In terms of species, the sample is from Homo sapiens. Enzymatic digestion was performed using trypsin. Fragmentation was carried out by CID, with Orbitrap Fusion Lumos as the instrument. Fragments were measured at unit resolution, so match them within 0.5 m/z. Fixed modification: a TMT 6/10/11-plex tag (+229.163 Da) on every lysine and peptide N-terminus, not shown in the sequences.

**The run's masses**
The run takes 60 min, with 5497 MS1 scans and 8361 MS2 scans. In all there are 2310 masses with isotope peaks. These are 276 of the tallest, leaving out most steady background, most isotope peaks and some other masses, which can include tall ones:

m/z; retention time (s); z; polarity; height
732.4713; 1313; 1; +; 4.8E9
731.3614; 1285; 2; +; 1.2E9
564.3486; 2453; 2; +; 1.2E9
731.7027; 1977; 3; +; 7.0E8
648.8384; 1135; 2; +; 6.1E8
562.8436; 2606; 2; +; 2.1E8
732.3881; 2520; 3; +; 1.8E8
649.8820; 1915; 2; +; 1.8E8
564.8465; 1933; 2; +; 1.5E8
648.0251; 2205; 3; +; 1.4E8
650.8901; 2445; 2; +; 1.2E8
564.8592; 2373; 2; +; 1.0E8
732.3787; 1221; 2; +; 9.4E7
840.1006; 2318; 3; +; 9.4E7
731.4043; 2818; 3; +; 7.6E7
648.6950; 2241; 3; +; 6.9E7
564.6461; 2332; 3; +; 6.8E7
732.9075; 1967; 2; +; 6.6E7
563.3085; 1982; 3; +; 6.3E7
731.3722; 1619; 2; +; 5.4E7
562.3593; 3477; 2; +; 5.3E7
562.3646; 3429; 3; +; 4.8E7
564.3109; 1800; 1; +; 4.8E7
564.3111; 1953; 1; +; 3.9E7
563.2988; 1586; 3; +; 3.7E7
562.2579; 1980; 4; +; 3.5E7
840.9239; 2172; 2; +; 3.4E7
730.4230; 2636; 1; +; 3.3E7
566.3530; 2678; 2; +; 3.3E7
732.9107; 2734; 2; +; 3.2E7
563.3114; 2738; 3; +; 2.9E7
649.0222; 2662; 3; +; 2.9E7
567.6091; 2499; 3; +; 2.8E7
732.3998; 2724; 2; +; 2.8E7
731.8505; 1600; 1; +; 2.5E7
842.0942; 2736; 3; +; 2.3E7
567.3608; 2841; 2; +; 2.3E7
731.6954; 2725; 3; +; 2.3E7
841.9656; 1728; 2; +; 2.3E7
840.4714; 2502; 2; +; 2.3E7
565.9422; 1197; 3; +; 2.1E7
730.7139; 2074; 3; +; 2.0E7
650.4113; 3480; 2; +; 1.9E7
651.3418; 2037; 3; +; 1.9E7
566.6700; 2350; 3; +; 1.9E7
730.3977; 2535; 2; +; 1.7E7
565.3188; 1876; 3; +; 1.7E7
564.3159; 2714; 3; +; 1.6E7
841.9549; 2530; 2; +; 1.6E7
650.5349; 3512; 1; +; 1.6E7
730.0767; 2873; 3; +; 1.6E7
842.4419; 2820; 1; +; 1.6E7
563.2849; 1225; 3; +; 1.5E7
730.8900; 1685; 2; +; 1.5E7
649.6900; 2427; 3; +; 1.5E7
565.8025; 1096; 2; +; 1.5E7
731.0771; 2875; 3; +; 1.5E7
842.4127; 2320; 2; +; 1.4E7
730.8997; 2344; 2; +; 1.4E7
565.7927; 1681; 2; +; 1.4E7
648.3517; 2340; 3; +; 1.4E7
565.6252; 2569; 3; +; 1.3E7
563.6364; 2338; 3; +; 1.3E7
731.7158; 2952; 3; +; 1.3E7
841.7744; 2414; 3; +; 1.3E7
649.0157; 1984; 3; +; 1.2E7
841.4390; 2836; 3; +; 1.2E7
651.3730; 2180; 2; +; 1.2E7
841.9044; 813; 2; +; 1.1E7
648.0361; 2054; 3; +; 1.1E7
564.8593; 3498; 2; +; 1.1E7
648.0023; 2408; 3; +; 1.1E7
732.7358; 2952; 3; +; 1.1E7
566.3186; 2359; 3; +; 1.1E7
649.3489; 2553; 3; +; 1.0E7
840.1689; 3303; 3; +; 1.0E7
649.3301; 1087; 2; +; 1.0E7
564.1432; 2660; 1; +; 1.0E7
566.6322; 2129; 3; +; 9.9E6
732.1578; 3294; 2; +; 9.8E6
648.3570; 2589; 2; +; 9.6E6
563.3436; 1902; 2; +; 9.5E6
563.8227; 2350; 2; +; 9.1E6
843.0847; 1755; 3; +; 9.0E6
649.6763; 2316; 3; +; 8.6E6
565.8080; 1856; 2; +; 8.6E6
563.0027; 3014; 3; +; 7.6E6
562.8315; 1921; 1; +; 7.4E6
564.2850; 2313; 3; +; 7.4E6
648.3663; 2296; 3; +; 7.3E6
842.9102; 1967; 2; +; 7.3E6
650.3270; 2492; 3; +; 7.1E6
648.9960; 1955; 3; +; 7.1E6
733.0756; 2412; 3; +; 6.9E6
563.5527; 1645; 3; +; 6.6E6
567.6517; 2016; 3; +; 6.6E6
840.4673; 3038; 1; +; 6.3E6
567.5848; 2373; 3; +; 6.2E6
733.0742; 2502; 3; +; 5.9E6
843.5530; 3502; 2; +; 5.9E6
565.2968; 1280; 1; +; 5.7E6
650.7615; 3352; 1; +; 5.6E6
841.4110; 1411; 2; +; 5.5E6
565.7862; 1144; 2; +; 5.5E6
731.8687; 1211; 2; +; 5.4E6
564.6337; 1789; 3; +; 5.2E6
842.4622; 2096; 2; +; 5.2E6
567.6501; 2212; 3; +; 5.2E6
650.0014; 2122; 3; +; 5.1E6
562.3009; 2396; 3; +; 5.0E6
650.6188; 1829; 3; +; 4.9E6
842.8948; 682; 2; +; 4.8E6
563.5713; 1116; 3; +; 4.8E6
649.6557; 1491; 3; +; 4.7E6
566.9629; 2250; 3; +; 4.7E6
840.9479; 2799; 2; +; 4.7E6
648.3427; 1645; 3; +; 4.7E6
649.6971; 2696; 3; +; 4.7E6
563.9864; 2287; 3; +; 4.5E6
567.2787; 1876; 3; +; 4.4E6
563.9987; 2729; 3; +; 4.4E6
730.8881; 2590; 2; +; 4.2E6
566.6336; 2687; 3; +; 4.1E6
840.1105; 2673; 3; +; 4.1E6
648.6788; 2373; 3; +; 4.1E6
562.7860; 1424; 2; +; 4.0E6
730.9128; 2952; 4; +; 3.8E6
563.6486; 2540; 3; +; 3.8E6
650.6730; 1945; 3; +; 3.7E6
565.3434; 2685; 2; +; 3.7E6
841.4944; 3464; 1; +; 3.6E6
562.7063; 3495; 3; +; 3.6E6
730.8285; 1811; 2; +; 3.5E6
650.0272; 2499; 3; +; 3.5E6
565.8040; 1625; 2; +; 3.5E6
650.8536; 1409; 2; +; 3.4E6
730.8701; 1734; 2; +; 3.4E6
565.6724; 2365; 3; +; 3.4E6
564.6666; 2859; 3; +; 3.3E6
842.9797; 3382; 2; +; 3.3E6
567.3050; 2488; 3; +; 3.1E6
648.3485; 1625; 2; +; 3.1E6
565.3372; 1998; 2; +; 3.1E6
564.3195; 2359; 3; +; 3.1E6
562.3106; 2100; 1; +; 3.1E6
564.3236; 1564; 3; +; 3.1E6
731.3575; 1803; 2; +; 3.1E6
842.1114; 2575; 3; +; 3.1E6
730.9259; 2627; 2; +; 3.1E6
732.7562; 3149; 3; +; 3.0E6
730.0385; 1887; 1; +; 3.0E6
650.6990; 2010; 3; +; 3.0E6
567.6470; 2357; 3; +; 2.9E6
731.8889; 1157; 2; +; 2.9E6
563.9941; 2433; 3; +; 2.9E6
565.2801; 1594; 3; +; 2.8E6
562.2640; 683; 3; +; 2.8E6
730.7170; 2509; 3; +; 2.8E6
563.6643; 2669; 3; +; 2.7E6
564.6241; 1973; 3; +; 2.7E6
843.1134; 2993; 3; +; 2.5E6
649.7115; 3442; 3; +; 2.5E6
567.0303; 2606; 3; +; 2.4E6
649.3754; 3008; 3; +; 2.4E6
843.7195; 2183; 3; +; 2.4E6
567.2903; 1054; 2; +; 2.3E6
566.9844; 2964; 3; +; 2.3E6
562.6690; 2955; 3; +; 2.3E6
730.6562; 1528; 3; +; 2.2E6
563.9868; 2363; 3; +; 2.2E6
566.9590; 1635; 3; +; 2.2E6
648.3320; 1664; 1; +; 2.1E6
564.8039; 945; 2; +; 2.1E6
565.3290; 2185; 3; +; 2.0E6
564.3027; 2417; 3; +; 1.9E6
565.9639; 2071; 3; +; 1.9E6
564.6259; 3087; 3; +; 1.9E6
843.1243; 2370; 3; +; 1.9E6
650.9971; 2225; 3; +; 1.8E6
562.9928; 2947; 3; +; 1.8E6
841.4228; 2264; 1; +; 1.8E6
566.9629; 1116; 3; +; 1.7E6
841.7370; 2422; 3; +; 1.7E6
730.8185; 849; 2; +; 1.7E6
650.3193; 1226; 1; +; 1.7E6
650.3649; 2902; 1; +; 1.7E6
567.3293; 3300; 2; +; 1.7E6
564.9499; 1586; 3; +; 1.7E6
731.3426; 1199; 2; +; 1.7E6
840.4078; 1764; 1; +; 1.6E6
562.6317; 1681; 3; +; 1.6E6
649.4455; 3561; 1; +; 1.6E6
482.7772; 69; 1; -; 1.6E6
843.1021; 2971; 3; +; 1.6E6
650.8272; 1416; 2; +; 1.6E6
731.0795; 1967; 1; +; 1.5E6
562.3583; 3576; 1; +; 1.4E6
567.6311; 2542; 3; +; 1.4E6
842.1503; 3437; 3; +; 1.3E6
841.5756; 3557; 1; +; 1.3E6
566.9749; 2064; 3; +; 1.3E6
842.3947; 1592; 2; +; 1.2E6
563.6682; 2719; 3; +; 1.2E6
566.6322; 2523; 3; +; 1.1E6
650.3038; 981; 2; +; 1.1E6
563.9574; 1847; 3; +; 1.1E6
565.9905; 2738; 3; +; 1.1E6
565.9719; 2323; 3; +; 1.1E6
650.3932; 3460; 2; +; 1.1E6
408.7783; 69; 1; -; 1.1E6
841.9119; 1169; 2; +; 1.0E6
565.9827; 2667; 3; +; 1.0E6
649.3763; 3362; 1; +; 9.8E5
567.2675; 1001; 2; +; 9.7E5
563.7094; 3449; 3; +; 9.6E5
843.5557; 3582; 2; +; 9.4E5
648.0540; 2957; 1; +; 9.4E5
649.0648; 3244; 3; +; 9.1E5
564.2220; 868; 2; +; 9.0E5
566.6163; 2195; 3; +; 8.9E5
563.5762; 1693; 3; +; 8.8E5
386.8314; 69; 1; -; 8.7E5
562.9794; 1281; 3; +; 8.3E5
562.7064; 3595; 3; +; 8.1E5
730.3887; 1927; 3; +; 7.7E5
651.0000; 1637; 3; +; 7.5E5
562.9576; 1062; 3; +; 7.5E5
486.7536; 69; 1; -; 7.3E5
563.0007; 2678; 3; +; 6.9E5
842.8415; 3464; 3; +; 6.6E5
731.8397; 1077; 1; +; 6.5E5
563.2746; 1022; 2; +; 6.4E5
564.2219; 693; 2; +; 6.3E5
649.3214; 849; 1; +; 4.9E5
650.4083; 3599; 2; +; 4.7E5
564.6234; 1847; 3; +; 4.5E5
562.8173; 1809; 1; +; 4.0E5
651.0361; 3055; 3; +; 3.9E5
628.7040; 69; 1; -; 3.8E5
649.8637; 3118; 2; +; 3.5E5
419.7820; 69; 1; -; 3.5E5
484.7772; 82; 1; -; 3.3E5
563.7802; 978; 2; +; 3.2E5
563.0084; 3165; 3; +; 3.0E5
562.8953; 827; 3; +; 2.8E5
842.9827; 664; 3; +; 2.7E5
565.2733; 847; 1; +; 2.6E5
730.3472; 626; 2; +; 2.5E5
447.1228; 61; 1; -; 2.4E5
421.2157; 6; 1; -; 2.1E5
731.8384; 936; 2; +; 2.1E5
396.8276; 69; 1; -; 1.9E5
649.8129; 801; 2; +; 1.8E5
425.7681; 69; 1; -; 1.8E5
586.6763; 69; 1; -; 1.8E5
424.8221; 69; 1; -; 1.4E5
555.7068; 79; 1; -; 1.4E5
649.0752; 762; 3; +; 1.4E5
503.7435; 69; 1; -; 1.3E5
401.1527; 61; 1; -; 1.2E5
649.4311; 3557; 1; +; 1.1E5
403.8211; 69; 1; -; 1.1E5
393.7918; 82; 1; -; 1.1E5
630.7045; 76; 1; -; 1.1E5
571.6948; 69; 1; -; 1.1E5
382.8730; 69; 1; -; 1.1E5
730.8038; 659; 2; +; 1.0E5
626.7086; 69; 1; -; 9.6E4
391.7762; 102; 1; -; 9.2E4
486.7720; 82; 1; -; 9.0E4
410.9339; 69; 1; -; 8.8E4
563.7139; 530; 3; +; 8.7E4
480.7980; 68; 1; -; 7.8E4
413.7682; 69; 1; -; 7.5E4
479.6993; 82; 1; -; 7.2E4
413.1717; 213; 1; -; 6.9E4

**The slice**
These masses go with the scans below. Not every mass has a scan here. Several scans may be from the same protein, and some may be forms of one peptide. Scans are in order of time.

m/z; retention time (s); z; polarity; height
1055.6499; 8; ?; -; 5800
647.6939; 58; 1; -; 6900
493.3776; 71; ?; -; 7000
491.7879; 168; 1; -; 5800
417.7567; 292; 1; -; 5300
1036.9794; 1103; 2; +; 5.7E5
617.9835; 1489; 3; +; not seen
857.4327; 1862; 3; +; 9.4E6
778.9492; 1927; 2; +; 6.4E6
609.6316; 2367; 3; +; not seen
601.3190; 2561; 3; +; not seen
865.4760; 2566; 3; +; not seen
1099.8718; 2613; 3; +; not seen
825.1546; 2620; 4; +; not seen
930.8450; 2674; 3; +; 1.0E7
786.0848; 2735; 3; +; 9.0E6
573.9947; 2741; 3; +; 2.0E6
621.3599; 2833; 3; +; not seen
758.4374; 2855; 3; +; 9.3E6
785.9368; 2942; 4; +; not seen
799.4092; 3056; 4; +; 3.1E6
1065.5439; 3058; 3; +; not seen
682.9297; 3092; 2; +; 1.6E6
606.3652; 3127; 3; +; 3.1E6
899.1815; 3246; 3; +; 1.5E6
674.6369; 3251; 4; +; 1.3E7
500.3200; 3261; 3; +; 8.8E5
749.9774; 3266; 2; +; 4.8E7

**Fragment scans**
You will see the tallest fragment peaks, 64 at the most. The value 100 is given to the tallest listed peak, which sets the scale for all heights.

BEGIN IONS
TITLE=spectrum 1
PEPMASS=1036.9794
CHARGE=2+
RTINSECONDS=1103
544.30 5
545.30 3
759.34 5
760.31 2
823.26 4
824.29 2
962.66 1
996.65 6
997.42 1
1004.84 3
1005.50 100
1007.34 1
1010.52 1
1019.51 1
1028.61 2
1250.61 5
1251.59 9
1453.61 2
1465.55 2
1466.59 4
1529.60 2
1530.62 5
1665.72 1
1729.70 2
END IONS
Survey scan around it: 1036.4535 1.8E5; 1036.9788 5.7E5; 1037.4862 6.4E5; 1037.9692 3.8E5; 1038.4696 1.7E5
Proposed peptide: DM[Oxidation]ESDYSGQGVDQLQR, 0.60; alternatively another sequence or form, 0.40
Source protein: Thymidylate synthase (TYMS, P04818), if the peptide is right
Peak labels:
m/z 544.30: y4+
m/z 1250.61: y11+
m/z 823.26: b5+
m/z 824.29: b5+ 13C
m/z 1529.60: b12+

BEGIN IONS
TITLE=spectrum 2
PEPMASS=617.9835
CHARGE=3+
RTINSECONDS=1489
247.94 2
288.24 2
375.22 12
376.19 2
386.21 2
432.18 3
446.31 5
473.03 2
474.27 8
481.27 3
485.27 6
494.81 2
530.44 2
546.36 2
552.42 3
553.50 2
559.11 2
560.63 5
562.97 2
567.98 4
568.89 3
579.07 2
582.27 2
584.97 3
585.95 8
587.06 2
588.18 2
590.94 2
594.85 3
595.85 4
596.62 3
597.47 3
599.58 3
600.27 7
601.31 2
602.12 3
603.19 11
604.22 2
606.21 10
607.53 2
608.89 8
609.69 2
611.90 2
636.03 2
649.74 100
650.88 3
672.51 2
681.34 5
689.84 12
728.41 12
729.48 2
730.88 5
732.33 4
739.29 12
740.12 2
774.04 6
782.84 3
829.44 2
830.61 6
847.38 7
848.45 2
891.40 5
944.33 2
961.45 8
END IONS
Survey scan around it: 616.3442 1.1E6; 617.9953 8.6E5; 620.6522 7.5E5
Proposed peptide: GVVENYNDEEVSIR, 0.99
Source protein: Ubiquitin carboxyl-terminal hydrolase 1 (USP1, O94782)
Peak labels:
m/z 375.22: y3+
m/z 689.84: b10++
m/z 728.41: b5+
m/z 739.29: b11++
m/z 603.19: y5+
m/z 474.27: y4+
m/z 961.45: y8+
m/z 847.38: y7+
m/z 485.27: b3+
m/z 891.40: b6+
m/z 732.33: y6+
m/z 782.84: b12++
m/z 481.27: y8++
m/z 604.22: y5+ 13C
m/z 376.19: y3+ 13C
m/z 729.48: b5+ 13C
m/z 848.45: y7+ 13C

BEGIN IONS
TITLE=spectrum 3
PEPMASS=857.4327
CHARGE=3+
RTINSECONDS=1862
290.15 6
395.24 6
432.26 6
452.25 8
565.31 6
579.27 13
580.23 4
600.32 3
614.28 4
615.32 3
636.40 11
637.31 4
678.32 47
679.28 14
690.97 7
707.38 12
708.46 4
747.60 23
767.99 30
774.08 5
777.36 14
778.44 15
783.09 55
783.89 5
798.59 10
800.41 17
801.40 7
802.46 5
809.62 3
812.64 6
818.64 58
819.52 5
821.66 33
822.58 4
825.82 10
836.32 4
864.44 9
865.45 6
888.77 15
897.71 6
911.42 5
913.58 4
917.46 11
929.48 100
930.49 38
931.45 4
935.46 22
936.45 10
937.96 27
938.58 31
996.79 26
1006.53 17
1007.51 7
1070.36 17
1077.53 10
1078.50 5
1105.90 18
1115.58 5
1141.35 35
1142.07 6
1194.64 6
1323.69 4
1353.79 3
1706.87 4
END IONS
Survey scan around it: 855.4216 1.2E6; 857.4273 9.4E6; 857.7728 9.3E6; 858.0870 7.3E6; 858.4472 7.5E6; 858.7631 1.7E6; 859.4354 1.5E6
Proposed peptide: AGQEEGQPPAEGLAAASVVM[Oxidation]AADR, 0.99
Source protein: Testis-specific Y-encoded-like protein 1 (TSPYL1, Q9H0U9)
Peak labels:
m/z 929.48: b7+
m/z 818.64: b15++
m/z 783.09: b14++
m/z 678.32: y6+
m/z 930.49: b7+ 13C
m/z 1141.35: b22++
m/z 821.66: y17++
m/z 937.96: b18-H2O++
m/z 996.79: b19++
m/z 747.60: b13++
m/z 935.46: y9+
m/z 1105.90: b21++
m/z 1070.36: b20++
m/z 1006.53: y10+
m/z 777.36: y7+
m/z 679.28: y6+ 13C
m/z 579.27: y5+
m/z 917.46: y9-H2O+
m/z 1077.53: y11+
m/z 936.45: y9+ 13C
m/z 864.44: y8+
m/z 690.97: b12++
m/z 1007.51: y10+ 13C
m/z 432.26: y4+
m/z 290.15: y2+
m/z 897.71: b17++
m/z 865.45: y8+ 13C
m/z 1194.64: b10+
m/z 911.42: b7-H2O+
m/z 774.08: b14-H2O++
m/z 1078.50: y11+ 13C
m/z 580.23: y5+ 13C
m/z 1323.69: b11+
m/z 1706.87: b16+
m/z 809.62: b15-H2O++

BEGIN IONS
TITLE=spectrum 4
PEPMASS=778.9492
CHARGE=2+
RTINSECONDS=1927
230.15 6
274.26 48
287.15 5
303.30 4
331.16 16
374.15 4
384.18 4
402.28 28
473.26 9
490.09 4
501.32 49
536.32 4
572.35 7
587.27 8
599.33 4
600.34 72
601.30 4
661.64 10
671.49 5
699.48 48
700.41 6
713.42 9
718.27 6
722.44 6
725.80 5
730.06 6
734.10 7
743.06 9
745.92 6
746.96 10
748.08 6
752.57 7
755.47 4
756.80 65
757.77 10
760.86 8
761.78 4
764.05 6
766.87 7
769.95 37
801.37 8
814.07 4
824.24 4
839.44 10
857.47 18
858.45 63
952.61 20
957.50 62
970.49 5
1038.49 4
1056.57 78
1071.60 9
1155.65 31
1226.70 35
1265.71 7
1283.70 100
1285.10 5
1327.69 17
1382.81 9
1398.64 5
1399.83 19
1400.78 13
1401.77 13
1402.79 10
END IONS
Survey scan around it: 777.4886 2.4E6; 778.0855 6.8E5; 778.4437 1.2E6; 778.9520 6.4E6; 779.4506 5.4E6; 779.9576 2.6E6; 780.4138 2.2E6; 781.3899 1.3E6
Proposed peptide: TAVVVGTITD[Dehydrated]DVR, 0.45; alternatively TAVVVGTITDD[Dehydrated]VR, 0.45; alternatively another sequence or form, 0.10
Localization is not certain.
Source protein: Large ribosomal subunit protein eL18 (RPL18, Q07020)
Peak labels under the best match:
m/z 1283.70: b11+
m/z 1056.57: y10+
m/z 600.34: b4+
m/z 858.45: y8+
m/z 957.50: y9+
m/z 501.32: b3+
m/z 274.26: y2+
m/z 699.48: b5+
m/z 769.95: parent-H2O++
m/z 1226.70: y12+
m/z 1155.65: y11+
m/z 402.28: b2+
m/z 952.61: b8-H2O+
m/z 857.47: b7+
m/z 331.16: b1+
m/z 839.44: b7-H2O+
m/z 473.26: a3+
m/z 1382.81: b12+
m/z 1071.60: b9+
m/z 801.37: y7+
m/z 587.27: y5+
m/z 1265.71: b11-H2O+
m/z 572.35: a4+
m/z 671.49: a5+
m/z 970.49: b8+
m/z 374.15: a2+
m/z 601.30: b4+ 13C
m/z 1038.49: y10-H2O+
m/z 384.18: b2-H2O+
m/z 303.30: a1+

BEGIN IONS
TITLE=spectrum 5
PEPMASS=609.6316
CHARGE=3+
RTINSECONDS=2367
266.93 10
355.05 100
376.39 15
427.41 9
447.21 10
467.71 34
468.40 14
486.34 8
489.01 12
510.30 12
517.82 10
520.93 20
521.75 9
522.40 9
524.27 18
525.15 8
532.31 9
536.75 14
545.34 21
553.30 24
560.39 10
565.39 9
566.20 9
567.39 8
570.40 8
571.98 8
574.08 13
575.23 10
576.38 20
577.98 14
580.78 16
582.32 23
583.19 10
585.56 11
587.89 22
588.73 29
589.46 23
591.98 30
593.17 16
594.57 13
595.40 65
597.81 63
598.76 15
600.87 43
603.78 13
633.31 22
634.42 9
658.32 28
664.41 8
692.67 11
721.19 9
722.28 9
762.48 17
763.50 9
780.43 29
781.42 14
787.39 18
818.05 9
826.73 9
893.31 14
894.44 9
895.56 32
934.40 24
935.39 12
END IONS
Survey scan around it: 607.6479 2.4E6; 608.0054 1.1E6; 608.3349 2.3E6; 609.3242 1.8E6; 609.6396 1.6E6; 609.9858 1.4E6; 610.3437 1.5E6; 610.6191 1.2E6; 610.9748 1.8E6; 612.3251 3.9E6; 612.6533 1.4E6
Proposed peptide: ADEIEM[Oxidation]IM[Oxidation]TDLER, 0.99
Source protein: Homeobox protein cut-like 1 (CUX1, P39880)
Peak labels:
m/z 597.81: b8++
m/z 467.71: b6++
m/z 780.43: y6+
m/z 658.32: b4+
m/z 934.40: b6+
m/z 633.31: y5+
m/z 545.34: b3+
m/z 520.93: y8++
m/z 524.27: b7++
m/z 787.39: b5+
m/z 762.48: b11++
m/z 781.42: y6+ 13C
m/z 935.39: b6+ 13C
m/z 447.21: y7++
m/z 532.31: y4+
m/z 634.42: y5+ 13C

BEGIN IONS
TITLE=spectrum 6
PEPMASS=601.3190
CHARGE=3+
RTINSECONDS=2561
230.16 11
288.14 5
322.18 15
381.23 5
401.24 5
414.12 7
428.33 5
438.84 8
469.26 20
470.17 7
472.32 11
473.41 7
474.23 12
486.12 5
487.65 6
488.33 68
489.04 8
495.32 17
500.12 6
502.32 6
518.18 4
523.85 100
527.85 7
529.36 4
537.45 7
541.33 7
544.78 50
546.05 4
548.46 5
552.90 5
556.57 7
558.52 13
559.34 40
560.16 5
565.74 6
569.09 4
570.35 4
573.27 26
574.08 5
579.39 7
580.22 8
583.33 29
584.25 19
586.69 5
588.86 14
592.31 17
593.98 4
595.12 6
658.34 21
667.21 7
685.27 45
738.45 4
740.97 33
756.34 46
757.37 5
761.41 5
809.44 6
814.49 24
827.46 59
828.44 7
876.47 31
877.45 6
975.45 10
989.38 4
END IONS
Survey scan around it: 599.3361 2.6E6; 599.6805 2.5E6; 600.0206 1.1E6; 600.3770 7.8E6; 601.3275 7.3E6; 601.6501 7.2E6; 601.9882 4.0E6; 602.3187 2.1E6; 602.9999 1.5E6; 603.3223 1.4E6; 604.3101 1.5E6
Proposed peptide: VVIGM[Dioxidation]DVAASEFFR, 0.80; alternatively another sequence or form, 0.20
Source protein: Alpha-enolase (ENO1, P06733), if the peptide is right
Peak labels:
m/z 523.85: b8++
m/z 488.33: b7++
m/z 827.46: y7+
m/z 756.34: y6+
m/z 685.27: y5+
m/z 559.34: b9++
m/z 740.97: b12++
m/z 876.47: b6+
m/z 814.49: b13++
m/z 658.34: b11-H2O++
m/z 469.26: y3+
m/z 322.18: y2+
m/z 975.45: b7+
m/z 438.84: b6++
m/z 580.22: y4-H2O+
m/z 541.33: b3+
m/z 470.17: y3+ 13C
m/z 828.44: y7+ 13C
m/z 414.12: y7++
m/z 877.45: b6+ 13C
m/z 757.37: y6+ 13C
m/z 428.33: b2+
m/z 761.41: b5+
m/z 738.45: y6-H2O+

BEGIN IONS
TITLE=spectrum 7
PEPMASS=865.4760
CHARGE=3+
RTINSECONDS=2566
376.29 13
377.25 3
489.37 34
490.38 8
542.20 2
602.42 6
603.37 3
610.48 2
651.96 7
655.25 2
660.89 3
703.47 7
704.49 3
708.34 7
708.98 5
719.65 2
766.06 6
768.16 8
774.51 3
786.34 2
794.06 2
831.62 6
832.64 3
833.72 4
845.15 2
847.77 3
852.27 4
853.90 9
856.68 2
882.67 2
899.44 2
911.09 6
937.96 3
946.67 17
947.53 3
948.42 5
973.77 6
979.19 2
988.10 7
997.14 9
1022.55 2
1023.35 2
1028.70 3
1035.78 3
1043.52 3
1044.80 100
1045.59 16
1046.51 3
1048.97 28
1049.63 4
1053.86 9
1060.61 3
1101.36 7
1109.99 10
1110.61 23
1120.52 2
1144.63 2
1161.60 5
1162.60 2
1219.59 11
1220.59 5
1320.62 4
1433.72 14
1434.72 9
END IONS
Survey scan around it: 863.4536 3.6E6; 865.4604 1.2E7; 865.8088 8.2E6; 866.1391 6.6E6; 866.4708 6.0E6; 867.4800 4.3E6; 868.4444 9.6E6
Proposed peptide: M[Dioxidation]LVDDIGDVTITNDGATILK, 0.80; alternatively another sequence or form, 0.20
Source protein: T-complex protein 1 subunit alpha (TCP1, P17987), if the peptide is right
Peak labels:
m/z 1044.80: b18-H2O++ or y18++
m/z 489.37: y2+
m/z 946.67: b16++ or y7+
m/z 1433.72: b11+
m/z 376.29: y1+
m/z 1219.59: b9+
m/z 1109.99: b19++
m/z 1434.72: b11+ 13C
m/z 997.14: b17++
m/z 1053.86: b18++
m/z 490.38: y2+ 13C
m/z 703.47: y4+
m/z 602.42: y3+
m/z 831.62: y6+
m/z 911.09: b15++
m/z 1220.59: b9+ 13C
m/z 1161.60: y9+
m/z 948.42: b6+
m/z 1320.62: b10+
m/z 774.51: y5+
m/z 832.64: y6+ 13C
m/z 704.49: y4+ 13C
m/z 1060.61: y8+
m/z 377.25: y1+ 13C
m/z 660.89: b10++
m/z 603.37: y3+ 13C
m/z 1120.52: b8+
m/z 1144.63: y9-NH3+
m/z 1162.60: y9+ 13C

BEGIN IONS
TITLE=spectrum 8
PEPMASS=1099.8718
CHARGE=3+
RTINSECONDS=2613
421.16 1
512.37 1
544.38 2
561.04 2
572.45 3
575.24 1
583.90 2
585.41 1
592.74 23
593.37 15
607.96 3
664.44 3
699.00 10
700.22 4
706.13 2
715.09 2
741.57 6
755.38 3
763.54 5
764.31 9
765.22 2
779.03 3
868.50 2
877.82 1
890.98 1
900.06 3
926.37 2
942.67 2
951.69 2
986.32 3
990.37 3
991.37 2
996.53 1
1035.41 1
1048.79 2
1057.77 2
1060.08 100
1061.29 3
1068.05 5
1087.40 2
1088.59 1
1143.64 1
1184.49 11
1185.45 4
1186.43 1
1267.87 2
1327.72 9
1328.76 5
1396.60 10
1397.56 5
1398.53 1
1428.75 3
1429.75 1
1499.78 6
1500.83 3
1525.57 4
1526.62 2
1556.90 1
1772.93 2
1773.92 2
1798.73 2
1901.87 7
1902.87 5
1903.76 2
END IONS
Proposed peptide: NLQGLLQM[Oxidation]AITAGSEEPDPPPEPM[Oxidation]SEER, 0.99
Source protein: Hsp70-binding protein 1 (HSPBP1, Q9NZL4)
Peak labels:
m/z 592.74: y10++
m/z 1184.49: y10+
m/z 1396.60: y12+
m/z 699.00: y12++
m/z 764.31: y6+
m/z 1327.72: b10+
m/z 1901.87: b16+
m/z 1499.78: b12+
m/z 1397.56: y12+ 13C
m/z 1902.87: b16+ 13C
m/z 1185.45: y10+ 13C
m/z 1525.57: y13+
m/z 1500.83: b12+ 13C
m/z 990.37: y8+
m/z 1428.75: b11+
m/z 755.38: b5+
m/z 900.06: y16++
m/z 868.50: b6+
m/z 765.22: y6+ 13C
m/z 544.38: y9++
m/z 1526.62: y13+ 13C
m/z 1772.93: b15+
m/z 942.67: b16-H2O++
m/z 926.37: y17-H2O++
m/z 951.69: b16++
m/z 1087.40: y9+
m/z 991.37: y8+ 13C
m/z 1773.92: b15+ 13C
m/z 1798.73: y16+
m/z 1429.75: b11+ 13C
m/z 1143.64: b8+
m/z 1088.59: y9+ 13C
m/z 996.53: b7+

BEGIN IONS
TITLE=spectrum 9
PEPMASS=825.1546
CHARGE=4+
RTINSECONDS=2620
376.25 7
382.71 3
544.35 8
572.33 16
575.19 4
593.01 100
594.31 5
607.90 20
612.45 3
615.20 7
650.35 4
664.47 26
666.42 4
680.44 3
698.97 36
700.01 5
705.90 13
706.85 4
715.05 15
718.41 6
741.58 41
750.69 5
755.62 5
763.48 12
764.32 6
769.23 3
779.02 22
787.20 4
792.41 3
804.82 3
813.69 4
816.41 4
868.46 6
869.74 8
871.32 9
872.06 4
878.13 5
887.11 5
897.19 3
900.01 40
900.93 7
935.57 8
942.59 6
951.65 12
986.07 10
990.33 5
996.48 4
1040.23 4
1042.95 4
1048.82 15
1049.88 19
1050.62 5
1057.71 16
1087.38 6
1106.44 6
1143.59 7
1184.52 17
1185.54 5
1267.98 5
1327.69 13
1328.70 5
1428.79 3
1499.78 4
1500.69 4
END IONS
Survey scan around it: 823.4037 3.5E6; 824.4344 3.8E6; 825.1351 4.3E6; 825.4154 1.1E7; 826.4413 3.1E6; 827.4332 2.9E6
Same neutral mass as scan 8, at another charge and at about the same time. Recurring here: that scan's b16++, y8+, y9+, y9++, y10+, y10++, y12++ and y16++.
Proposed peptide: NLQGLLQM[Oxidation]AITAGSEEPDPPPEPM[Oxidation]SEER, 0.99
Source protein: Hsp70-binding protein 1 (HSPBP1, Q9NZL4)
Peak labels:
m/z 593.01: y10++
m/z 900.01: y16++
m/z 698.97: y12++
m/z 664.47: b10++
m/z 779.02: b13++
m/z 607.90: b9++
m/z 1184.52: y10+
m/z 1057.71: b18++
m/z 572.33: b8++
m/z 1048.82: b18-H2O++
m/z 715.05: b11++
m/z 1327.69: b10+
m/z 763.48: y13++
m/z 951.65: b16++
m/z 986.07: y18++
m/z 871.32: y15++
m/z 935.57: y17++
m/z 544.35: y9++
m/z 1143.59: b8+
m/z 942.59: b16-H2O++
m/z 1087.38: y9+
m/z 868.46: b6+
m/z 990.33: y8+
m/z 1185.54: y10+ 13C
m/z 755.62: b5+
m/z 887.11: b15++
m/z 1500.69: b12+ 13C
m/z 1499.78: b12+
m/z 996.48: b7+
m/z 1428.79: b11+
m/z 382.71: y6++

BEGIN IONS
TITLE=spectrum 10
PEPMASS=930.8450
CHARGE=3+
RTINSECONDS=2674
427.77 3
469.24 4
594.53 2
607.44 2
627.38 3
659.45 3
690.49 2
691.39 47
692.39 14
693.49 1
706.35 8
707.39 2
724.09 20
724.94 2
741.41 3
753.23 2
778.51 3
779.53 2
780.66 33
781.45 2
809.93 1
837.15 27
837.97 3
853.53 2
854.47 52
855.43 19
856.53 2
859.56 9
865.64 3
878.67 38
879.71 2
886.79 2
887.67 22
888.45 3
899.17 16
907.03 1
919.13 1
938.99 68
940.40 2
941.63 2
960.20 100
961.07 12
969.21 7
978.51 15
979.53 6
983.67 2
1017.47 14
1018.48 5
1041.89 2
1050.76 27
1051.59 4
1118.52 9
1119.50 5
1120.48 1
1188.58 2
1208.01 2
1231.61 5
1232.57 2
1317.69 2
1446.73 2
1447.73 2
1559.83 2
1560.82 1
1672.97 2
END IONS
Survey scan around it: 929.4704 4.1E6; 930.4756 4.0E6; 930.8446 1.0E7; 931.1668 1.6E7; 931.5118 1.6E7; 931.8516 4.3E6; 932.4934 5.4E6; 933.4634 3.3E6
Proposed peptide: TYLVSGQPLEEIITYYPAM[Oxidation]K, 0.99
Source protein: Prostaglandin E synthase 2 (PTGES2, Q9H7Z7)
Peak labels:
m/z 960.20: b15-H2O++
m/z 854.47: y5+
m/z 691.39: y4+
m/z 878.67: b14-H2O++
m/z 780.66: b12++
m/z 1050.76: b16++
m/z 837.15: b13++
m/z 887.67: b14++
m/z 724.09: b11++
m/z 855.43: y5+ 13C
m/z 978.51: b7+
m/z 1017.47: y6+
m/z 692.39: y4+ 13C
m/z 1118.52: y7+
m/z 706.35: b4+
m/z 969.21: b15++
m/z 979.53: b7+ 13C
m/z 1119.50: y7+ 13C
m/z 1018.48: y6+ 13C
m/z 1231.61: y8+
m/z 659.45: b10++
m/z 427.77: y5++
m/z 1446.73: b11+
m/z 707.39: b4+ 13C
m/z 1317.69: b10+
m/z 1447.73: b11+ 13C
m/z 1232.57: y8+ 13C
m/z 1559.83: b12+
m/z 1672.97: b13+
m/z 1560.82: b12+ 13C

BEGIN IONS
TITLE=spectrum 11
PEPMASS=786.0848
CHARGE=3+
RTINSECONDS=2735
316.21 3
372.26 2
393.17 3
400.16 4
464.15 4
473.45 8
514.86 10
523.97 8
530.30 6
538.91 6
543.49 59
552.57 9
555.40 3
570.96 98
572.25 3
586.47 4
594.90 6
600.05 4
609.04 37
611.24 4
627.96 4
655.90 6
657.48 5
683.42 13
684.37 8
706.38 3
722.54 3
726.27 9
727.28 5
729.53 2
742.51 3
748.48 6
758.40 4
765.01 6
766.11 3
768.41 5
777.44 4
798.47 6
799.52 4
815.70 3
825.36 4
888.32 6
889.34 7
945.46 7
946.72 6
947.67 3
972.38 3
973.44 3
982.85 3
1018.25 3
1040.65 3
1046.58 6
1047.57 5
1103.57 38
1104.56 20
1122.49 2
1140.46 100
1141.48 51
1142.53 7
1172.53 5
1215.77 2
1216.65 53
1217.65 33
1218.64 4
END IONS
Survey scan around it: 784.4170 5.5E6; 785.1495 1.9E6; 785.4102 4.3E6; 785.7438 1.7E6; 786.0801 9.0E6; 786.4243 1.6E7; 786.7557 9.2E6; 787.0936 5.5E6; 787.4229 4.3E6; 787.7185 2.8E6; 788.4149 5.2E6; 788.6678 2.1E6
Proposed peptide: VLLQDFTGIPAM[Oxidation]VDFAAM[Oxidation]R, 0.99
Source protein: Iron-responsive element-binding protein 2 (IREB2, P48200)
Peak labels:
m/z 1140.46: y10+
m/z 570.96: y10++
m/z 1216.65: b9+
m/z 1141.48: y10+ 13C
m/z 1103.57: b8+
m/z 609.04: b9++
m/z 1217.65: b9+ 13C
m/z 1104.56: b8+ 13C
m/z 683.42: b4+
m/z 726.27: y6+
m/z 552.57: b8++
m/z 945.46: b6+
m/z 798.47: b5+
m/z 1046.58: b7+
m/z 655.90: y12++
m/z 657.48: b10++
m/z 727.28: y6+ 13C
m/z 1047.57: b7+ 13C
m/z 464.15: y4+
m/z 799.52: b5+ 13C
m/z 611.24: y5+
m/z 825.36: y7+
m/z 706.38: y13++
m/z 972.38: y8+
m/z 393.17: y3+
m/z 555.40: b3+
m/z 1122.49: y10-H2O+

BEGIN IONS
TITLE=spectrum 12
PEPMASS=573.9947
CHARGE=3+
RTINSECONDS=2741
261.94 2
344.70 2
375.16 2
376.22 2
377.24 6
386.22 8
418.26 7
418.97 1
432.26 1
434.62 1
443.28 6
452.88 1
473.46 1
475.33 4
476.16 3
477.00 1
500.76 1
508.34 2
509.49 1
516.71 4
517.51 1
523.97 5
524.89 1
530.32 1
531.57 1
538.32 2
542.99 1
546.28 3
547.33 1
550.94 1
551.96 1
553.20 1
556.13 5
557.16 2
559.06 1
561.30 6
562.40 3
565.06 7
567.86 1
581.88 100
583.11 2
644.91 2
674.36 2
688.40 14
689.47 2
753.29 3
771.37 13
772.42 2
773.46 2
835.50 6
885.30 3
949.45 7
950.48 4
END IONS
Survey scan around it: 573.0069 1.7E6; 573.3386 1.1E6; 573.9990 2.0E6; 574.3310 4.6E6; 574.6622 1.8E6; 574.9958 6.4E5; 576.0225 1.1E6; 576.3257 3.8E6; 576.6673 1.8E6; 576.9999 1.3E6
Proposed peptide: FVVLFNPLEQER, 0.99
Source protein: Alpha-mannosidase 2x (MAN2A2, P49641)
Peak labels:
m/z 688.40: b4+
m/z 771.37: y6+
m/z 386.22: y6++
m/z 949.45: b6+
m/z 377.24: b1+
m/z 835.50: b5+
m/z 561.30: y4+
m/z 443.28: y7++
m/z 523.97: b7++
m/z 516.71: y8++
m/z 475.33: b6++
m/z 950.48: b6+ 13C
m/z 885.30: y7+
m/z 562.40: y4+ 13C
m/z 644.91: b9++
m/z 772.42: y6+ 13C
m/z 689.47: b4+ 13C

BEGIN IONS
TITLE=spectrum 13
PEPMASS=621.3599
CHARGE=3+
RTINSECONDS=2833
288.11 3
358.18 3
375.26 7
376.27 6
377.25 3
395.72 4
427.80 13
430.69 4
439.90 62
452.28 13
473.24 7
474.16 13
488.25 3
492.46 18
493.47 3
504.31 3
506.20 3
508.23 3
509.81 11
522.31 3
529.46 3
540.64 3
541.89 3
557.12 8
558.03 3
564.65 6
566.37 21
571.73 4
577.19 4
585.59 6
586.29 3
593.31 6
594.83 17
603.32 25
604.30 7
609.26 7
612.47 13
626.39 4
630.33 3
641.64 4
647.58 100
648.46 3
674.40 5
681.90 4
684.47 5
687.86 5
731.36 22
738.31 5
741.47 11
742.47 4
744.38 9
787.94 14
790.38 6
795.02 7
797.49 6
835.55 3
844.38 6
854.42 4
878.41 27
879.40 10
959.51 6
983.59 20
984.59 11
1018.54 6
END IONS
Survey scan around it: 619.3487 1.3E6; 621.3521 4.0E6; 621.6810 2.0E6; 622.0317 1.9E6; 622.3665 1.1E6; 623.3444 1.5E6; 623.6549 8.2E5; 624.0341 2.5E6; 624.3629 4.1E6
Proposed peptide: FATQLIDLGADISLR, 0.90
Source protein: CAP-Gly domain-containing linker protein 4 (CLIP4, Q8N3C7)
Peak labels:
m/z 603.32: y5+
m/z 731.36: y7+
m/z 566.37: b8++
m/z 594.83: b9++
m/z 787.94: b13++
m/z 452.28: b6++
m/z 509.81: b7++
m/z 744.38: b12++
m/z 604.30: y5+ 13C
m/z 375.26: y3+
m/z 1018.54: b7+
m/z 593.31: y11++
m/z 790.38: b5+
m/z 959.51: y9+
m/z 674.40: y6+
m/z 488.25: y4+
m/z 288.11: y2+

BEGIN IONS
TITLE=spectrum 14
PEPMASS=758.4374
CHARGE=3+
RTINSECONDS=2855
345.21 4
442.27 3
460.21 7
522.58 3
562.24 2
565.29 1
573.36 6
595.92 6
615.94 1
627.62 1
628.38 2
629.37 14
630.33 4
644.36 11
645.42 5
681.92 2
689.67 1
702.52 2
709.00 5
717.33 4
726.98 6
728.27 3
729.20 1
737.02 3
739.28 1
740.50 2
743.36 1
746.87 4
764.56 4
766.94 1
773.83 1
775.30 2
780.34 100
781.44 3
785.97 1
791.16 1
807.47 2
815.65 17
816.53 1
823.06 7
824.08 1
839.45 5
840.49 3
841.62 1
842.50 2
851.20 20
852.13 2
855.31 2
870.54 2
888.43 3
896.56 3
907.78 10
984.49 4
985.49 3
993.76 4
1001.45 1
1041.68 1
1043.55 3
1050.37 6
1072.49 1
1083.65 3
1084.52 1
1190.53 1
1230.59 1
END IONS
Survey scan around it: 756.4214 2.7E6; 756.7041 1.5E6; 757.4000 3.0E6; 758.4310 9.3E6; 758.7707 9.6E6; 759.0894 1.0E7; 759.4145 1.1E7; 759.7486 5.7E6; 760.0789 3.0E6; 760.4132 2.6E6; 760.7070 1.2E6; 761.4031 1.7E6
Proposed peptide: GQTLPLGFM[Oxidation]VNLLALDGLR, 0.99
Source protein: SAC3 domain-containing protein 1 (SAC3D1, A6NKF1)
Peak labels:
m/z 851.20: b14++
m/z 815.65: b13++
m/z 629.37: b4+
m/z 644.36: y6+
m/z 907.78: b15++
m/z 460.21: y4+
m/z 823.06: y15++
m/z 595.92: b9++
m/z 573.36: y5+
m/z 709.00: y13-H2O++
m/z 839.45: b6+
m/z 345.21: y3+
m/z 630.33: b4+ 13C
m/z 1083.65: y10+
m/z 840.49: b6+ 13C
m/z 442.27: y4-H2O+
m/z 1043.55: b8+
m/z 896.56: b7+
m/z 1084.52: y10+ 13C

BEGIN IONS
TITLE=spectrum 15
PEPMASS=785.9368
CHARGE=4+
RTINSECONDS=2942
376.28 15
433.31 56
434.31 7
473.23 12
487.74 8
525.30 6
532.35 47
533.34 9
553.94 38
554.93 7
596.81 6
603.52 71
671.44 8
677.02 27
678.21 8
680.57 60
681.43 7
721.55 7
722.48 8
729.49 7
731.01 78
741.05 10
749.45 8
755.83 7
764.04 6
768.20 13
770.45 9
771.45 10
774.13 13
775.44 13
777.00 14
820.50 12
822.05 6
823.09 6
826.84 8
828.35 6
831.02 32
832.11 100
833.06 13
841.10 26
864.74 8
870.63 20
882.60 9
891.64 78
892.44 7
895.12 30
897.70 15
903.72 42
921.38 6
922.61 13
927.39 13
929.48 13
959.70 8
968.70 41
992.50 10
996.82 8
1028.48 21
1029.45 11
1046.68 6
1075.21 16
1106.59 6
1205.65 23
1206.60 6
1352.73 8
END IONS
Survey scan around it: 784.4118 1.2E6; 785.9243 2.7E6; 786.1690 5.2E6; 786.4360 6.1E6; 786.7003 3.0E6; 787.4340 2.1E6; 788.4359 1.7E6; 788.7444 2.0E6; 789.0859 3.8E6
Proposed peptide: YVWAATAGGVFQSITPIEIDM[Oxidation]IVGK, 0.99
Source protein: Profilin-2 (PFN2, P35080)
Peak labels:
m/z 832.11: b14-H2O++
m/z 891.64: b15++
m/z 731.01: y11++
m/z 603.52: b10++
m/z 680.57: y10++
m/z 433.31: y2+
m/z 532.35: y3+
m/z 968.70: y15++
m/z 553.94: b9++
m/z 831.02: y13++
m/z 895.12: y14++
m/z 677.02: b11++
m/z 841.10: b14++
m/z 1205.65: b10+
m/z 1075.21: y18++
m/z 376.28: y1+
m/z 775.44: y5-NH3+ or b13-H2O++
m/z 820.50: b5+
m/z 741.05: b12++
m/z 992.50: b7+
m/z 533.34: y3+ 13C
m/z 882.60: b15-H2O++
m/z 996.82: b17++
m/z 1352.73: b11+
m/z 749.45: b4+
m/z 959.70: y15-H2O++
m/z 434.31: y2+ 13C
m/z 1206.60: b10+ 13C
m/z 1106.59: b9+
m/z 921.38: b6+
m/z 1046.68: y17++
m/z 822.05: y13-H2O++

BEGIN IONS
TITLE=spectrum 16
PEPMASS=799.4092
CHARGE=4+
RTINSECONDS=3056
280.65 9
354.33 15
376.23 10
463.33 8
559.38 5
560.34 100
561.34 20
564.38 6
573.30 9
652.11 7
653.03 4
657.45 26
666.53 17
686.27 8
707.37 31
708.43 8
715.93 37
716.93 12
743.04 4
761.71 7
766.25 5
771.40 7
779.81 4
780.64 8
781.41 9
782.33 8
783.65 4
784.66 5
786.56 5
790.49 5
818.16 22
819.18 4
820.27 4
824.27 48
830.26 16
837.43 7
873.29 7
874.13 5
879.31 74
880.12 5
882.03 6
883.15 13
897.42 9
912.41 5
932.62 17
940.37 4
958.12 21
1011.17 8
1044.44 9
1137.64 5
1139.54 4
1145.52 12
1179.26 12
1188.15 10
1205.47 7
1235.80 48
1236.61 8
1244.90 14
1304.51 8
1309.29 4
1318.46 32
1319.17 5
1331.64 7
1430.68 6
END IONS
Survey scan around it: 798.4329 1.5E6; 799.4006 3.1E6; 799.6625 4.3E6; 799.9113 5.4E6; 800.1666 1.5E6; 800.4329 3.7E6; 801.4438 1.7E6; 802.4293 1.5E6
Proposed peptide: YIDYLM[Oxidation]TWVQDQLDDETLFPSK, 0.99
Source protein: MOB kinase activator 1A (MOB1A, Q9H8S9) (or a close relative)
Peak labels:
m/z 560.34: y3+
m/z 1235.80: b18-H2O++
m/z 715.93: b9++
m/z 1318.46: b19++
m/z 707.37: y4+
m/z 958.12: b13++
m/z 561.34: y3+ 13C
m/z 666.53: b8++
m/z 932.62: y14++
m/z 354.33: y4++
m/z 1244.90: b18++
m/z 883.15: y13++
m/z 1179.26: b17-H2O++
m/z 1145.52: b7+
m/z 376.23: y1+
m/z 1188.15: b17++
m/z 1044.44: b6+
m/z 897.42: b5+
m/z 573.30: b7++
m/z 280.65: y3++
m/z 463.33: y2+
m/z 708.43: y4+ 13C
m/z 837.43: b11++
m/z 1331.64: b8+
m/z 1430.68: b9+
m/z 766.25: b4-H2O+
m/z 1137.64: b16++

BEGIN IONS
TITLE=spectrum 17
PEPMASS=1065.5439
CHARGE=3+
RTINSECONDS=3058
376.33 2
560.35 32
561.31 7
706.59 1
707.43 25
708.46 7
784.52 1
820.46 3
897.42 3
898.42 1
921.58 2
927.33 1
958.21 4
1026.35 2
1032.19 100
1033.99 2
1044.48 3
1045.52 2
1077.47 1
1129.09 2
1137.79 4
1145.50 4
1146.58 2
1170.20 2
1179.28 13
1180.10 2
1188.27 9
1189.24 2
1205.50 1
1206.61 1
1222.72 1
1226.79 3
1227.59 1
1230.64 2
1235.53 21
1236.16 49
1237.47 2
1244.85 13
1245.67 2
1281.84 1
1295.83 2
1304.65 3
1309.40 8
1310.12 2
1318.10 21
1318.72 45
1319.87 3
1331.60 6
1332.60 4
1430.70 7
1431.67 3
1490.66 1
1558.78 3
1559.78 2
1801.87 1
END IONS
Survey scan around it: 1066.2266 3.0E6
Same neutral mass as scan 16, in a different charge state and at about the same time. Shared peaks include that scan's b9+, b13++, b17++, b18++, b19++, y1+, y3+ and y4+.
Proposed peptide: YIDYLM[Oxidation]TWVQDQLDDETLFPSK, 0.99
Source protein: MOB kinase activator 1A (MOB1A, Q9H8S9) (or a close relative)
Peak labels:
m/z 560.35: y3+
m/z 707.43: y4+
m/z 1235.53: b18-H2O++
m/z 1318.10: b19++
m/z 1244.85: b18++
m/z 1179.28: b17-H2O++
m/z 1188.27: b17++
m/z 1309.40: b19-H2O++
m/z 1430.70: b9+
m/z 708.46: y4+ 13C
m/z 561.31: y3+ 13C
m/z 1331.60: b8+
m/z 958.21: b13++
m/z 1145.50: b7+
m/z 1332.60: b8+ 13C
m/z 1044.48: b6+
m/z 1431.67: b9+ 13C
m/z 897.42: b5+
m/z 820.46: y5+
m/z 1558.78: b10+
m/z 376.33: y1+
m/z 1559.78: b10+ 13C
m/z 1045.52: b6+ 13C
m/z 1146.58: b7+ 13C
m/z 1801.87: b12+
m/z 898.42: b5+ 13C

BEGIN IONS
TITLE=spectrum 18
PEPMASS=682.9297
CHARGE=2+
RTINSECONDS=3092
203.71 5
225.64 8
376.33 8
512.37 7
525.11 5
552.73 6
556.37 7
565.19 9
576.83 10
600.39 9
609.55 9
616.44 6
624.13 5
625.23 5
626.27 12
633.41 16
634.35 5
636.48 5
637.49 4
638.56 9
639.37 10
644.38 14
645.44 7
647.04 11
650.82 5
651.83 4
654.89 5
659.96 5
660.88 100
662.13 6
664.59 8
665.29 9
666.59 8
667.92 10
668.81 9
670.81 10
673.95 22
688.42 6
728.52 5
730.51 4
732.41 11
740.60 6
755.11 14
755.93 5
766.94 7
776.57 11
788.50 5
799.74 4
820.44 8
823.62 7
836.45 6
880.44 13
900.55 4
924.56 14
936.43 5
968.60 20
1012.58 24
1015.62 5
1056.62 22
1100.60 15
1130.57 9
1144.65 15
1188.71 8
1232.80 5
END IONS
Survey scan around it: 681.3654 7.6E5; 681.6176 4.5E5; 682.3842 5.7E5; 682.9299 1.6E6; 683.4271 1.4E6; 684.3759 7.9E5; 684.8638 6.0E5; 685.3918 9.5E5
Proposed peptide: not identified

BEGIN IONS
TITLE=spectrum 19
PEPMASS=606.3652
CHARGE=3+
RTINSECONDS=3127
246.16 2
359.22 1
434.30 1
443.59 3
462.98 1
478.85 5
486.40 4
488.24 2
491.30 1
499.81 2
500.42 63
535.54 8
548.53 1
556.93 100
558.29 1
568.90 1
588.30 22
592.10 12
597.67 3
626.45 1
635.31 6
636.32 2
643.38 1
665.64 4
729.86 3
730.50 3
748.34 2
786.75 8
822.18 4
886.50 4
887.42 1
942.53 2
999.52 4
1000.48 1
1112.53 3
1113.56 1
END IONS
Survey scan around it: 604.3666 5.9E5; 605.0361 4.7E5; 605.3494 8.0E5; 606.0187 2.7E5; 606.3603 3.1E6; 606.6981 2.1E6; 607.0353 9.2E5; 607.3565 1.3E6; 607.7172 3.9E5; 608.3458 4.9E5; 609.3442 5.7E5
Proposed peptide: IAAGETIALLFELAR, 0.90
Source protein: Interferon-related developmental regulator 2 (IFRD2, Q12894)
Peak labels:
m/z 592.10: b10++
m/z 786.75: b13++
m/z 535.54: b9++
m/z 635.31: y5+
m/z 478.85: b8++
m/z 822.18: b14++
m/z 665.64: b11++
m/z 443.59: b7++
m/z 729.86: b12++
m/z 748.34: y6+
m/z 636.32: y5+ 13C

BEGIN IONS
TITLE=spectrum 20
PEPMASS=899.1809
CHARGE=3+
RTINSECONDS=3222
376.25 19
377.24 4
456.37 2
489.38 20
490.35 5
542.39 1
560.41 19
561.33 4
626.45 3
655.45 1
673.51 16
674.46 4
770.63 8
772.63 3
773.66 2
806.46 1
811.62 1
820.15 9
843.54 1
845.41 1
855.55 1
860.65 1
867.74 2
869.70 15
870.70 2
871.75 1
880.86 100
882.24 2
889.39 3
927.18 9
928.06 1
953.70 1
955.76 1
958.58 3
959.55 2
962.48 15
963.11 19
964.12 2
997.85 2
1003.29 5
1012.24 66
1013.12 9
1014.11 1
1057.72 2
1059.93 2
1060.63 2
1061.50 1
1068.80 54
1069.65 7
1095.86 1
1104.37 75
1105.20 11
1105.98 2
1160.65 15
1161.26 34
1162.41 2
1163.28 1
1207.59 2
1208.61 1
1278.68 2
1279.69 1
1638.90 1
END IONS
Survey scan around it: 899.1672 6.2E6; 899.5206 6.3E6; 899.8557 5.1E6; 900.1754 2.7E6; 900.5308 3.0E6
Proposed peptide: IIGIN[Deamidated]GDFFANM[Oxidation]VVDAVLAIK, 0.85; alternatively another sequence or form, 0.15
Source protein: T-complex protein 1 subunit alpha (TCP1, P17987)
Peak labels:
m/z 1104.37: b19++
m/z 1012.24: b17++
m/z 1068.80: b18++
m/z 489.38: y2+
m/z 560.41: y3+
m/z 376.25: y1+
m/z 673.51: y4+
m/z 962.48: b16++
m/z 1160.65: b20++
m/z 869.70: b14++
m/z 820.15: b13++
m/z 927.18: b15++
m/z 770.63: b12++
m/z 490.35: y2+ 13C
m/z 1003.29: b17-H2O++
m/z 674.46: y4+ 13C
m/z 561.33: y3+ 13C
m/z 377.24: y1+ 13C
m/z 772.63: y5+
m/z 958.58: y7+
m/z 626.45: b4+
m/z 1207.59: b9+
m/z 456.37: b2+
m/z 773.66: y5+ 13C
m/z 1060.63: b8+
m/z 1057.72: y8+
m/z 959.55: y7+ 13C
m/z 1278.68: b10+
m/z 1638.90: b13+
m/z 1279.69: b10+ 13C
m/z 1208.61: b9+ 13C
m/z 1061.50: b8+ 13C

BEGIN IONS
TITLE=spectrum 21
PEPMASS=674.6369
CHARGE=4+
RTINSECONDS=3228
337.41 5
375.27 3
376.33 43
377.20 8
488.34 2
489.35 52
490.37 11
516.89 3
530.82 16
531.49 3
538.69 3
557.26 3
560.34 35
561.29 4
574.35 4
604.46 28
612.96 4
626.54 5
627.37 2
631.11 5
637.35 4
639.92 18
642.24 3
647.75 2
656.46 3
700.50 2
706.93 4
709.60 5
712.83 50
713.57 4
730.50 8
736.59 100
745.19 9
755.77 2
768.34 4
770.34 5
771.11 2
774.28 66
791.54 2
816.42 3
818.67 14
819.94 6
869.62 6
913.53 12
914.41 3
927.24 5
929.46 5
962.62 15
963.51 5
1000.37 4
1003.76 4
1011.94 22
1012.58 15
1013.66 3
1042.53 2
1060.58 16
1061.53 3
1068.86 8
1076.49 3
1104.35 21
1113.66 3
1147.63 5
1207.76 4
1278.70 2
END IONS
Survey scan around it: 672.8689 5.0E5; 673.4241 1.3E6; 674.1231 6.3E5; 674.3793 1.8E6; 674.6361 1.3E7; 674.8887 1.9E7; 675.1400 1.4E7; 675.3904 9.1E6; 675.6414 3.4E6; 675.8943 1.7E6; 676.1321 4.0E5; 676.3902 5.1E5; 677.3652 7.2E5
Same neutral mass as scan 20, at another charge and at about the same time. Recurring here: that scan's b13++, b14++, b16++, b17++, b19++, y1+, y2+ and y3+.
Proposed peptide: IIGIN[Deamidated]GDFFANM[Oxidation]VVDAVLAIK, 0.80; alternatively another sequence or form, 0.20
Source protein: T-complex protein 1 subunit alpha (TCP1, P17987), if the peptide is right
Peak labels:
m/z 489.35: y2+
m/z 376.33: y1+
m/z 560.34: y3+
m/z 604.46: b9++
m/z 1011.94: b17++
m/z 1104.35: b19++
m/z 639.92: b10++
m/z 1060.58: b8+
m/z 530.82: b8++
m/z 962.62: b16++
m/z 818.67: y13++
m/z 913.53: b7+
m/z 490.37: y2+ 13C
m/z 745.19: y12++
m/z 377.20: y1+ 13C
m/z 819.94: b13++
m/z 869.62: b14++
m/z 709.60: y11++
m/z 626.54: b4+
m/z 561.29: y3+ 13C
m/z 1207.76: b9+
m/z 914.41: b7+ 13C
m/z 656.46: y4-NH3+
m/z 1061.53: b8+ 13C
m/z 1278.70: b10+
m/z 627.37: b4+ 13C
m/z 1042.53: b8-H2O+

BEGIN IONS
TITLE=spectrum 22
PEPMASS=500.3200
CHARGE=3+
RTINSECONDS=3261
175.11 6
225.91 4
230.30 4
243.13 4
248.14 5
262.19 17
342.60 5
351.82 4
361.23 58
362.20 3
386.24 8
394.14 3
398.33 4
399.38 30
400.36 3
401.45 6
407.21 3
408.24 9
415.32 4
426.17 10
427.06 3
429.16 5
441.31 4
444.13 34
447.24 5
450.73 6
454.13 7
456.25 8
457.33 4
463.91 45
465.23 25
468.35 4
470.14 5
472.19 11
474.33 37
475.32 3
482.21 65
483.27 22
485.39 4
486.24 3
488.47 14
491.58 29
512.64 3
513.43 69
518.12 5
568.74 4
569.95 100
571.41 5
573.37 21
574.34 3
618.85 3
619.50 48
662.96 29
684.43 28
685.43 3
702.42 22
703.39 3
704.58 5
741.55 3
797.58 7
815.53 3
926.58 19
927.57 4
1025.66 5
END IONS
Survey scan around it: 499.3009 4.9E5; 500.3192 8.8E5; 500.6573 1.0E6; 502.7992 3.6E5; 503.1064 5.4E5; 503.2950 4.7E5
Proposed peptide: VLEILEVLVSR, 0.99
Source protein: RILP-like protein 1 (RILPL1, Q5EBL4)
Peak labels:
m/z 569.95: b8++
m/z 513.43: b7++
m/z 361.23: y3+
m/z 619.50: b9++
m/z 463.91: b6++
m/z 474.33: y4+
m/z 399.38: b5++
m/z 662.96: b10++
m/z 684.43: b4+
m/z 465.23: y8++
m/z 702.42: y6+
m/z 573.37: y5+
m/z 926.58: b6+
m/z 262.19: y2+
m/z 408.24: y7++
m/z 797.58: b5+
m/z 175.11: y1+
m/z 1025.66: b7+
m/z 571.41: b3+
m/z 351.82: y6++
m/z 927.57: b6+ 13C
m/z 475.32: y4+ 13C
m/z 815.53: y7+
m/z 362.20: y3+ 13C
m/z 574.34: y5+ 13C
m/z 703.39: y6+ 13C

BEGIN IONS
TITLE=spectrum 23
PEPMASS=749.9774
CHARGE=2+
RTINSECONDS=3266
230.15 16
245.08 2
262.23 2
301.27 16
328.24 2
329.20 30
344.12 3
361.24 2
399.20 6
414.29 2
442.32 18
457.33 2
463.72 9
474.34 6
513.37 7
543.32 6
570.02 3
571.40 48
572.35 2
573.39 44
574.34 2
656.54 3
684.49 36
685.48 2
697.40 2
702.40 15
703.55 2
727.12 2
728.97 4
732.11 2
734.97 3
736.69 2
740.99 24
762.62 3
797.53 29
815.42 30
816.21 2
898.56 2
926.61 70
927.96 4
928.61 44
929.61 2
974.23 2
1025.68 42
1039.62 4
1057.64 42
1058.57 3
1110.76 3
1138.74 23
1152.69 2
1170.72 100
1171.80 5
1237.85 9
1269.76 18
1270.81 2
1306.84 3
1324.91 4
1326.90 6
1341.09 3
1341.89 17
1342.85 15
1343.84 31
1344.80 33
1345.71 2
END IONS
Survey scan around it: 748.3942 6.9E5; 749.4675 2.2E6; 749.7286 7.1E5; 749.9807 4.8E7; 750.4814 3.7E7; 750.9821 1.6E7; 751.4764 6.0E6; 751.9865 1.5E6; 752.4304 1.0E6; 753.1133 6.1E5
Same neutral mass as scan 22, in a different charge state and at about the same time. Recurring here: scan 22's b6+, b7+, y2+, y3+, y4+, y5+, y6+ and y7+.
Proposed peptide: VLEILEVLVSR, 0.99
Source protein: RILP-like protein 1 (RILPL1, Q5EBL4)
Peak labels:
m/z 1170.72: y10+
m/z 926.61: b6+
m/z 571.40: b3+
m/z 928.61: y8+
m/z 573.39: y5+
m/z 1025.68: b7+
m/z 1057.64: y9+
m/z 684.49: b4+
m/z 329.20: b1+
m/z 815.42: y7+
m/z 797.53: b5+
m/z 740.99: parent-H2O++
m/z 1138.74: b8+
m/z 442.32: b2+
m/z 301.27: a1+
m/z 702.40: y6+
m/z 1237.85: b9+
m/z 474.34: y4+
m/z 543.32: a3+
m/z 1171.80: y10+ 13C
m/z 1324.91: b10+
m/z 1039.62: y9-H2O+
m/z 1058.57: y9+ 13C
m/z 344.12: y3-NH3+
m/z 656.54: a4+
m/z 1110.76: a8+
m/z 1306.84: b10-H2O+
m/z 929.61: y8+ 13C
m/z 262.23: y2+
m/z 245.08: y2-NH3+
m/z 898.56: a6+
m/z 572.35: b3+ 13C
m/z 361.24: y3+
m/z 414.29: a2+
m/z 574.34: y5+ 13C
m/z 457.33: y4-NH3+
m/z 1152.69: y10-H2O+
m/z 703.55: y6+ 13C

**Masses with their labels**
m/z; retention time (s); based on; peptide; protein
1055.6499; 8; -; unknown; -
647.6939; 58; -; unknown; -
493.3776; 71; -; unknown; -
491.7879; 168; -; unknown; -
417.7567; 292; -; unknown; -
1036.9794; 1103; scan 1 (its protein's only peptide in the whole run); DM[Oxidation]ESDYSGQGVDQLQR (uncertain); TYMS, if the peptide is right (rests on one peptide)
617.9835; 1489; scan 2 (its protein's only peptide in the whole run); GVVENYNDEEVSIR; USP1 (rests on one peptide)
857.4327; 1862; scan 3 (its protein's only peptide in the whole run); AGQEEGQPPAEGLAAASVVM[Oxidation]AADR; TSPYL1 (rests on one peptide)
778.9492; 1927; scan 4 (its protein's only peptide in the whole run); TAVVVGTITD[Dehydrated]DVR (site uncertain); RPL18 (rests on one peptide)
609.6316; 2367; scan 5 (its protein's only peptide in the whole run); ADEIEM[Oxidation]IM[Oxidation]TDLER; CUX1 (rests on one peptide)
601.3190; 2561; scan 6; VVIGM[Dioxidation]DVAASEFFR (uncertain); ENO1, if the peptide is right
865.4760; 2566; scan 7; M[Dioxidation]LVDDIGDVTITNDGATILK (uncertain); TCP1, if the peptide is right
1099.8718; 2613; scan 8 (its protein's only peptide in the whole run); NLQGLLQM[Oxidation]AITAGSEEPDPPPEPM[Oxidation]SEER; HSPBP1 (rests on one peptide)
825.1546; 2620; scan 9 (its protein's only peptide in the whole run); NLQGLLQM[Oxidation]AITAGSEEPDPPPEPM[Oxidation]SEER; HSPBP1 (rests on one peptide)
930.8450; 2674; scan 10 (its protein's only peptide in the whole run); TYLVSGQPLEEIITYYPAM[Oxidation]K; PTGES2 (rests on one peptide)
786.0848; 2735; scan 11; VLLQDFTGIPAM[Oxidation]VDFAAM[Oxidation]R; IREB2
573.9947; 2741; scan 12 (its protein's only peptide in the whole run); FVVLFNPLEQER; MAN2A2 (rests on one peptide)
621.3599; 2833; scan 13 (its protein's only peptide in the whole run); FATQLIDLGADISLR; CLIP4 (rests on one peptide)
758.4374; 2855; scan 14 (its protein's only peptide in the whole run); GQTLPLGFM[Oxidation]VNLLALDGLR; SAC3D1 (rests on one peptide)
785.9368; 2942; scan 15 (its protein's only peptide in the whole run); YVWAATAGGVFQSITPIEIDM[Oxidation]IVGK; PFN2 (rests on one peptide)
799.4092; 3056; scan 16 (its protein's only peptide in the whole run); YIDYLM[Oxidation]TWVQDQLDDETLFPSK; MOB1A (or a close relative) (rests on one peptide)
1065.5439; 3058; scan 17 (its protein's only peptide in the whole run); YIDYLM[Oxidation]TWVQDQLDDETLFPSK; MOB1A (or a close relative) (rests on one peptide)
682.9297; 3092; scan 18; unknown; -
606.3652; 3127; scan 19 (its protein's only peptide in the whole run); IAAGETIALLFELAR; IFRD2 (rests on one peptide)
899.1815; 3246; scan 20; IIGIN[Deamidated]GDFFANM[Oxidation]VVDAVLAIK; TCP1
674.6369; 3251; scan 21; IIGIN[Deamidated]GDFFANM[Oxidation]VVDAVLAIK (uncertain); TCP1, if the peptide is right
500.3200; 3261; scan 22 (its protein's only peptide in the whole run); VLEILEVLVSR; RILPL1 (rests on one peptide)
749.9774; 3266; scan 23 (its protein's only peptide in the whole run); VLEILEVLVSR; RILPL1 (rests on one peptide)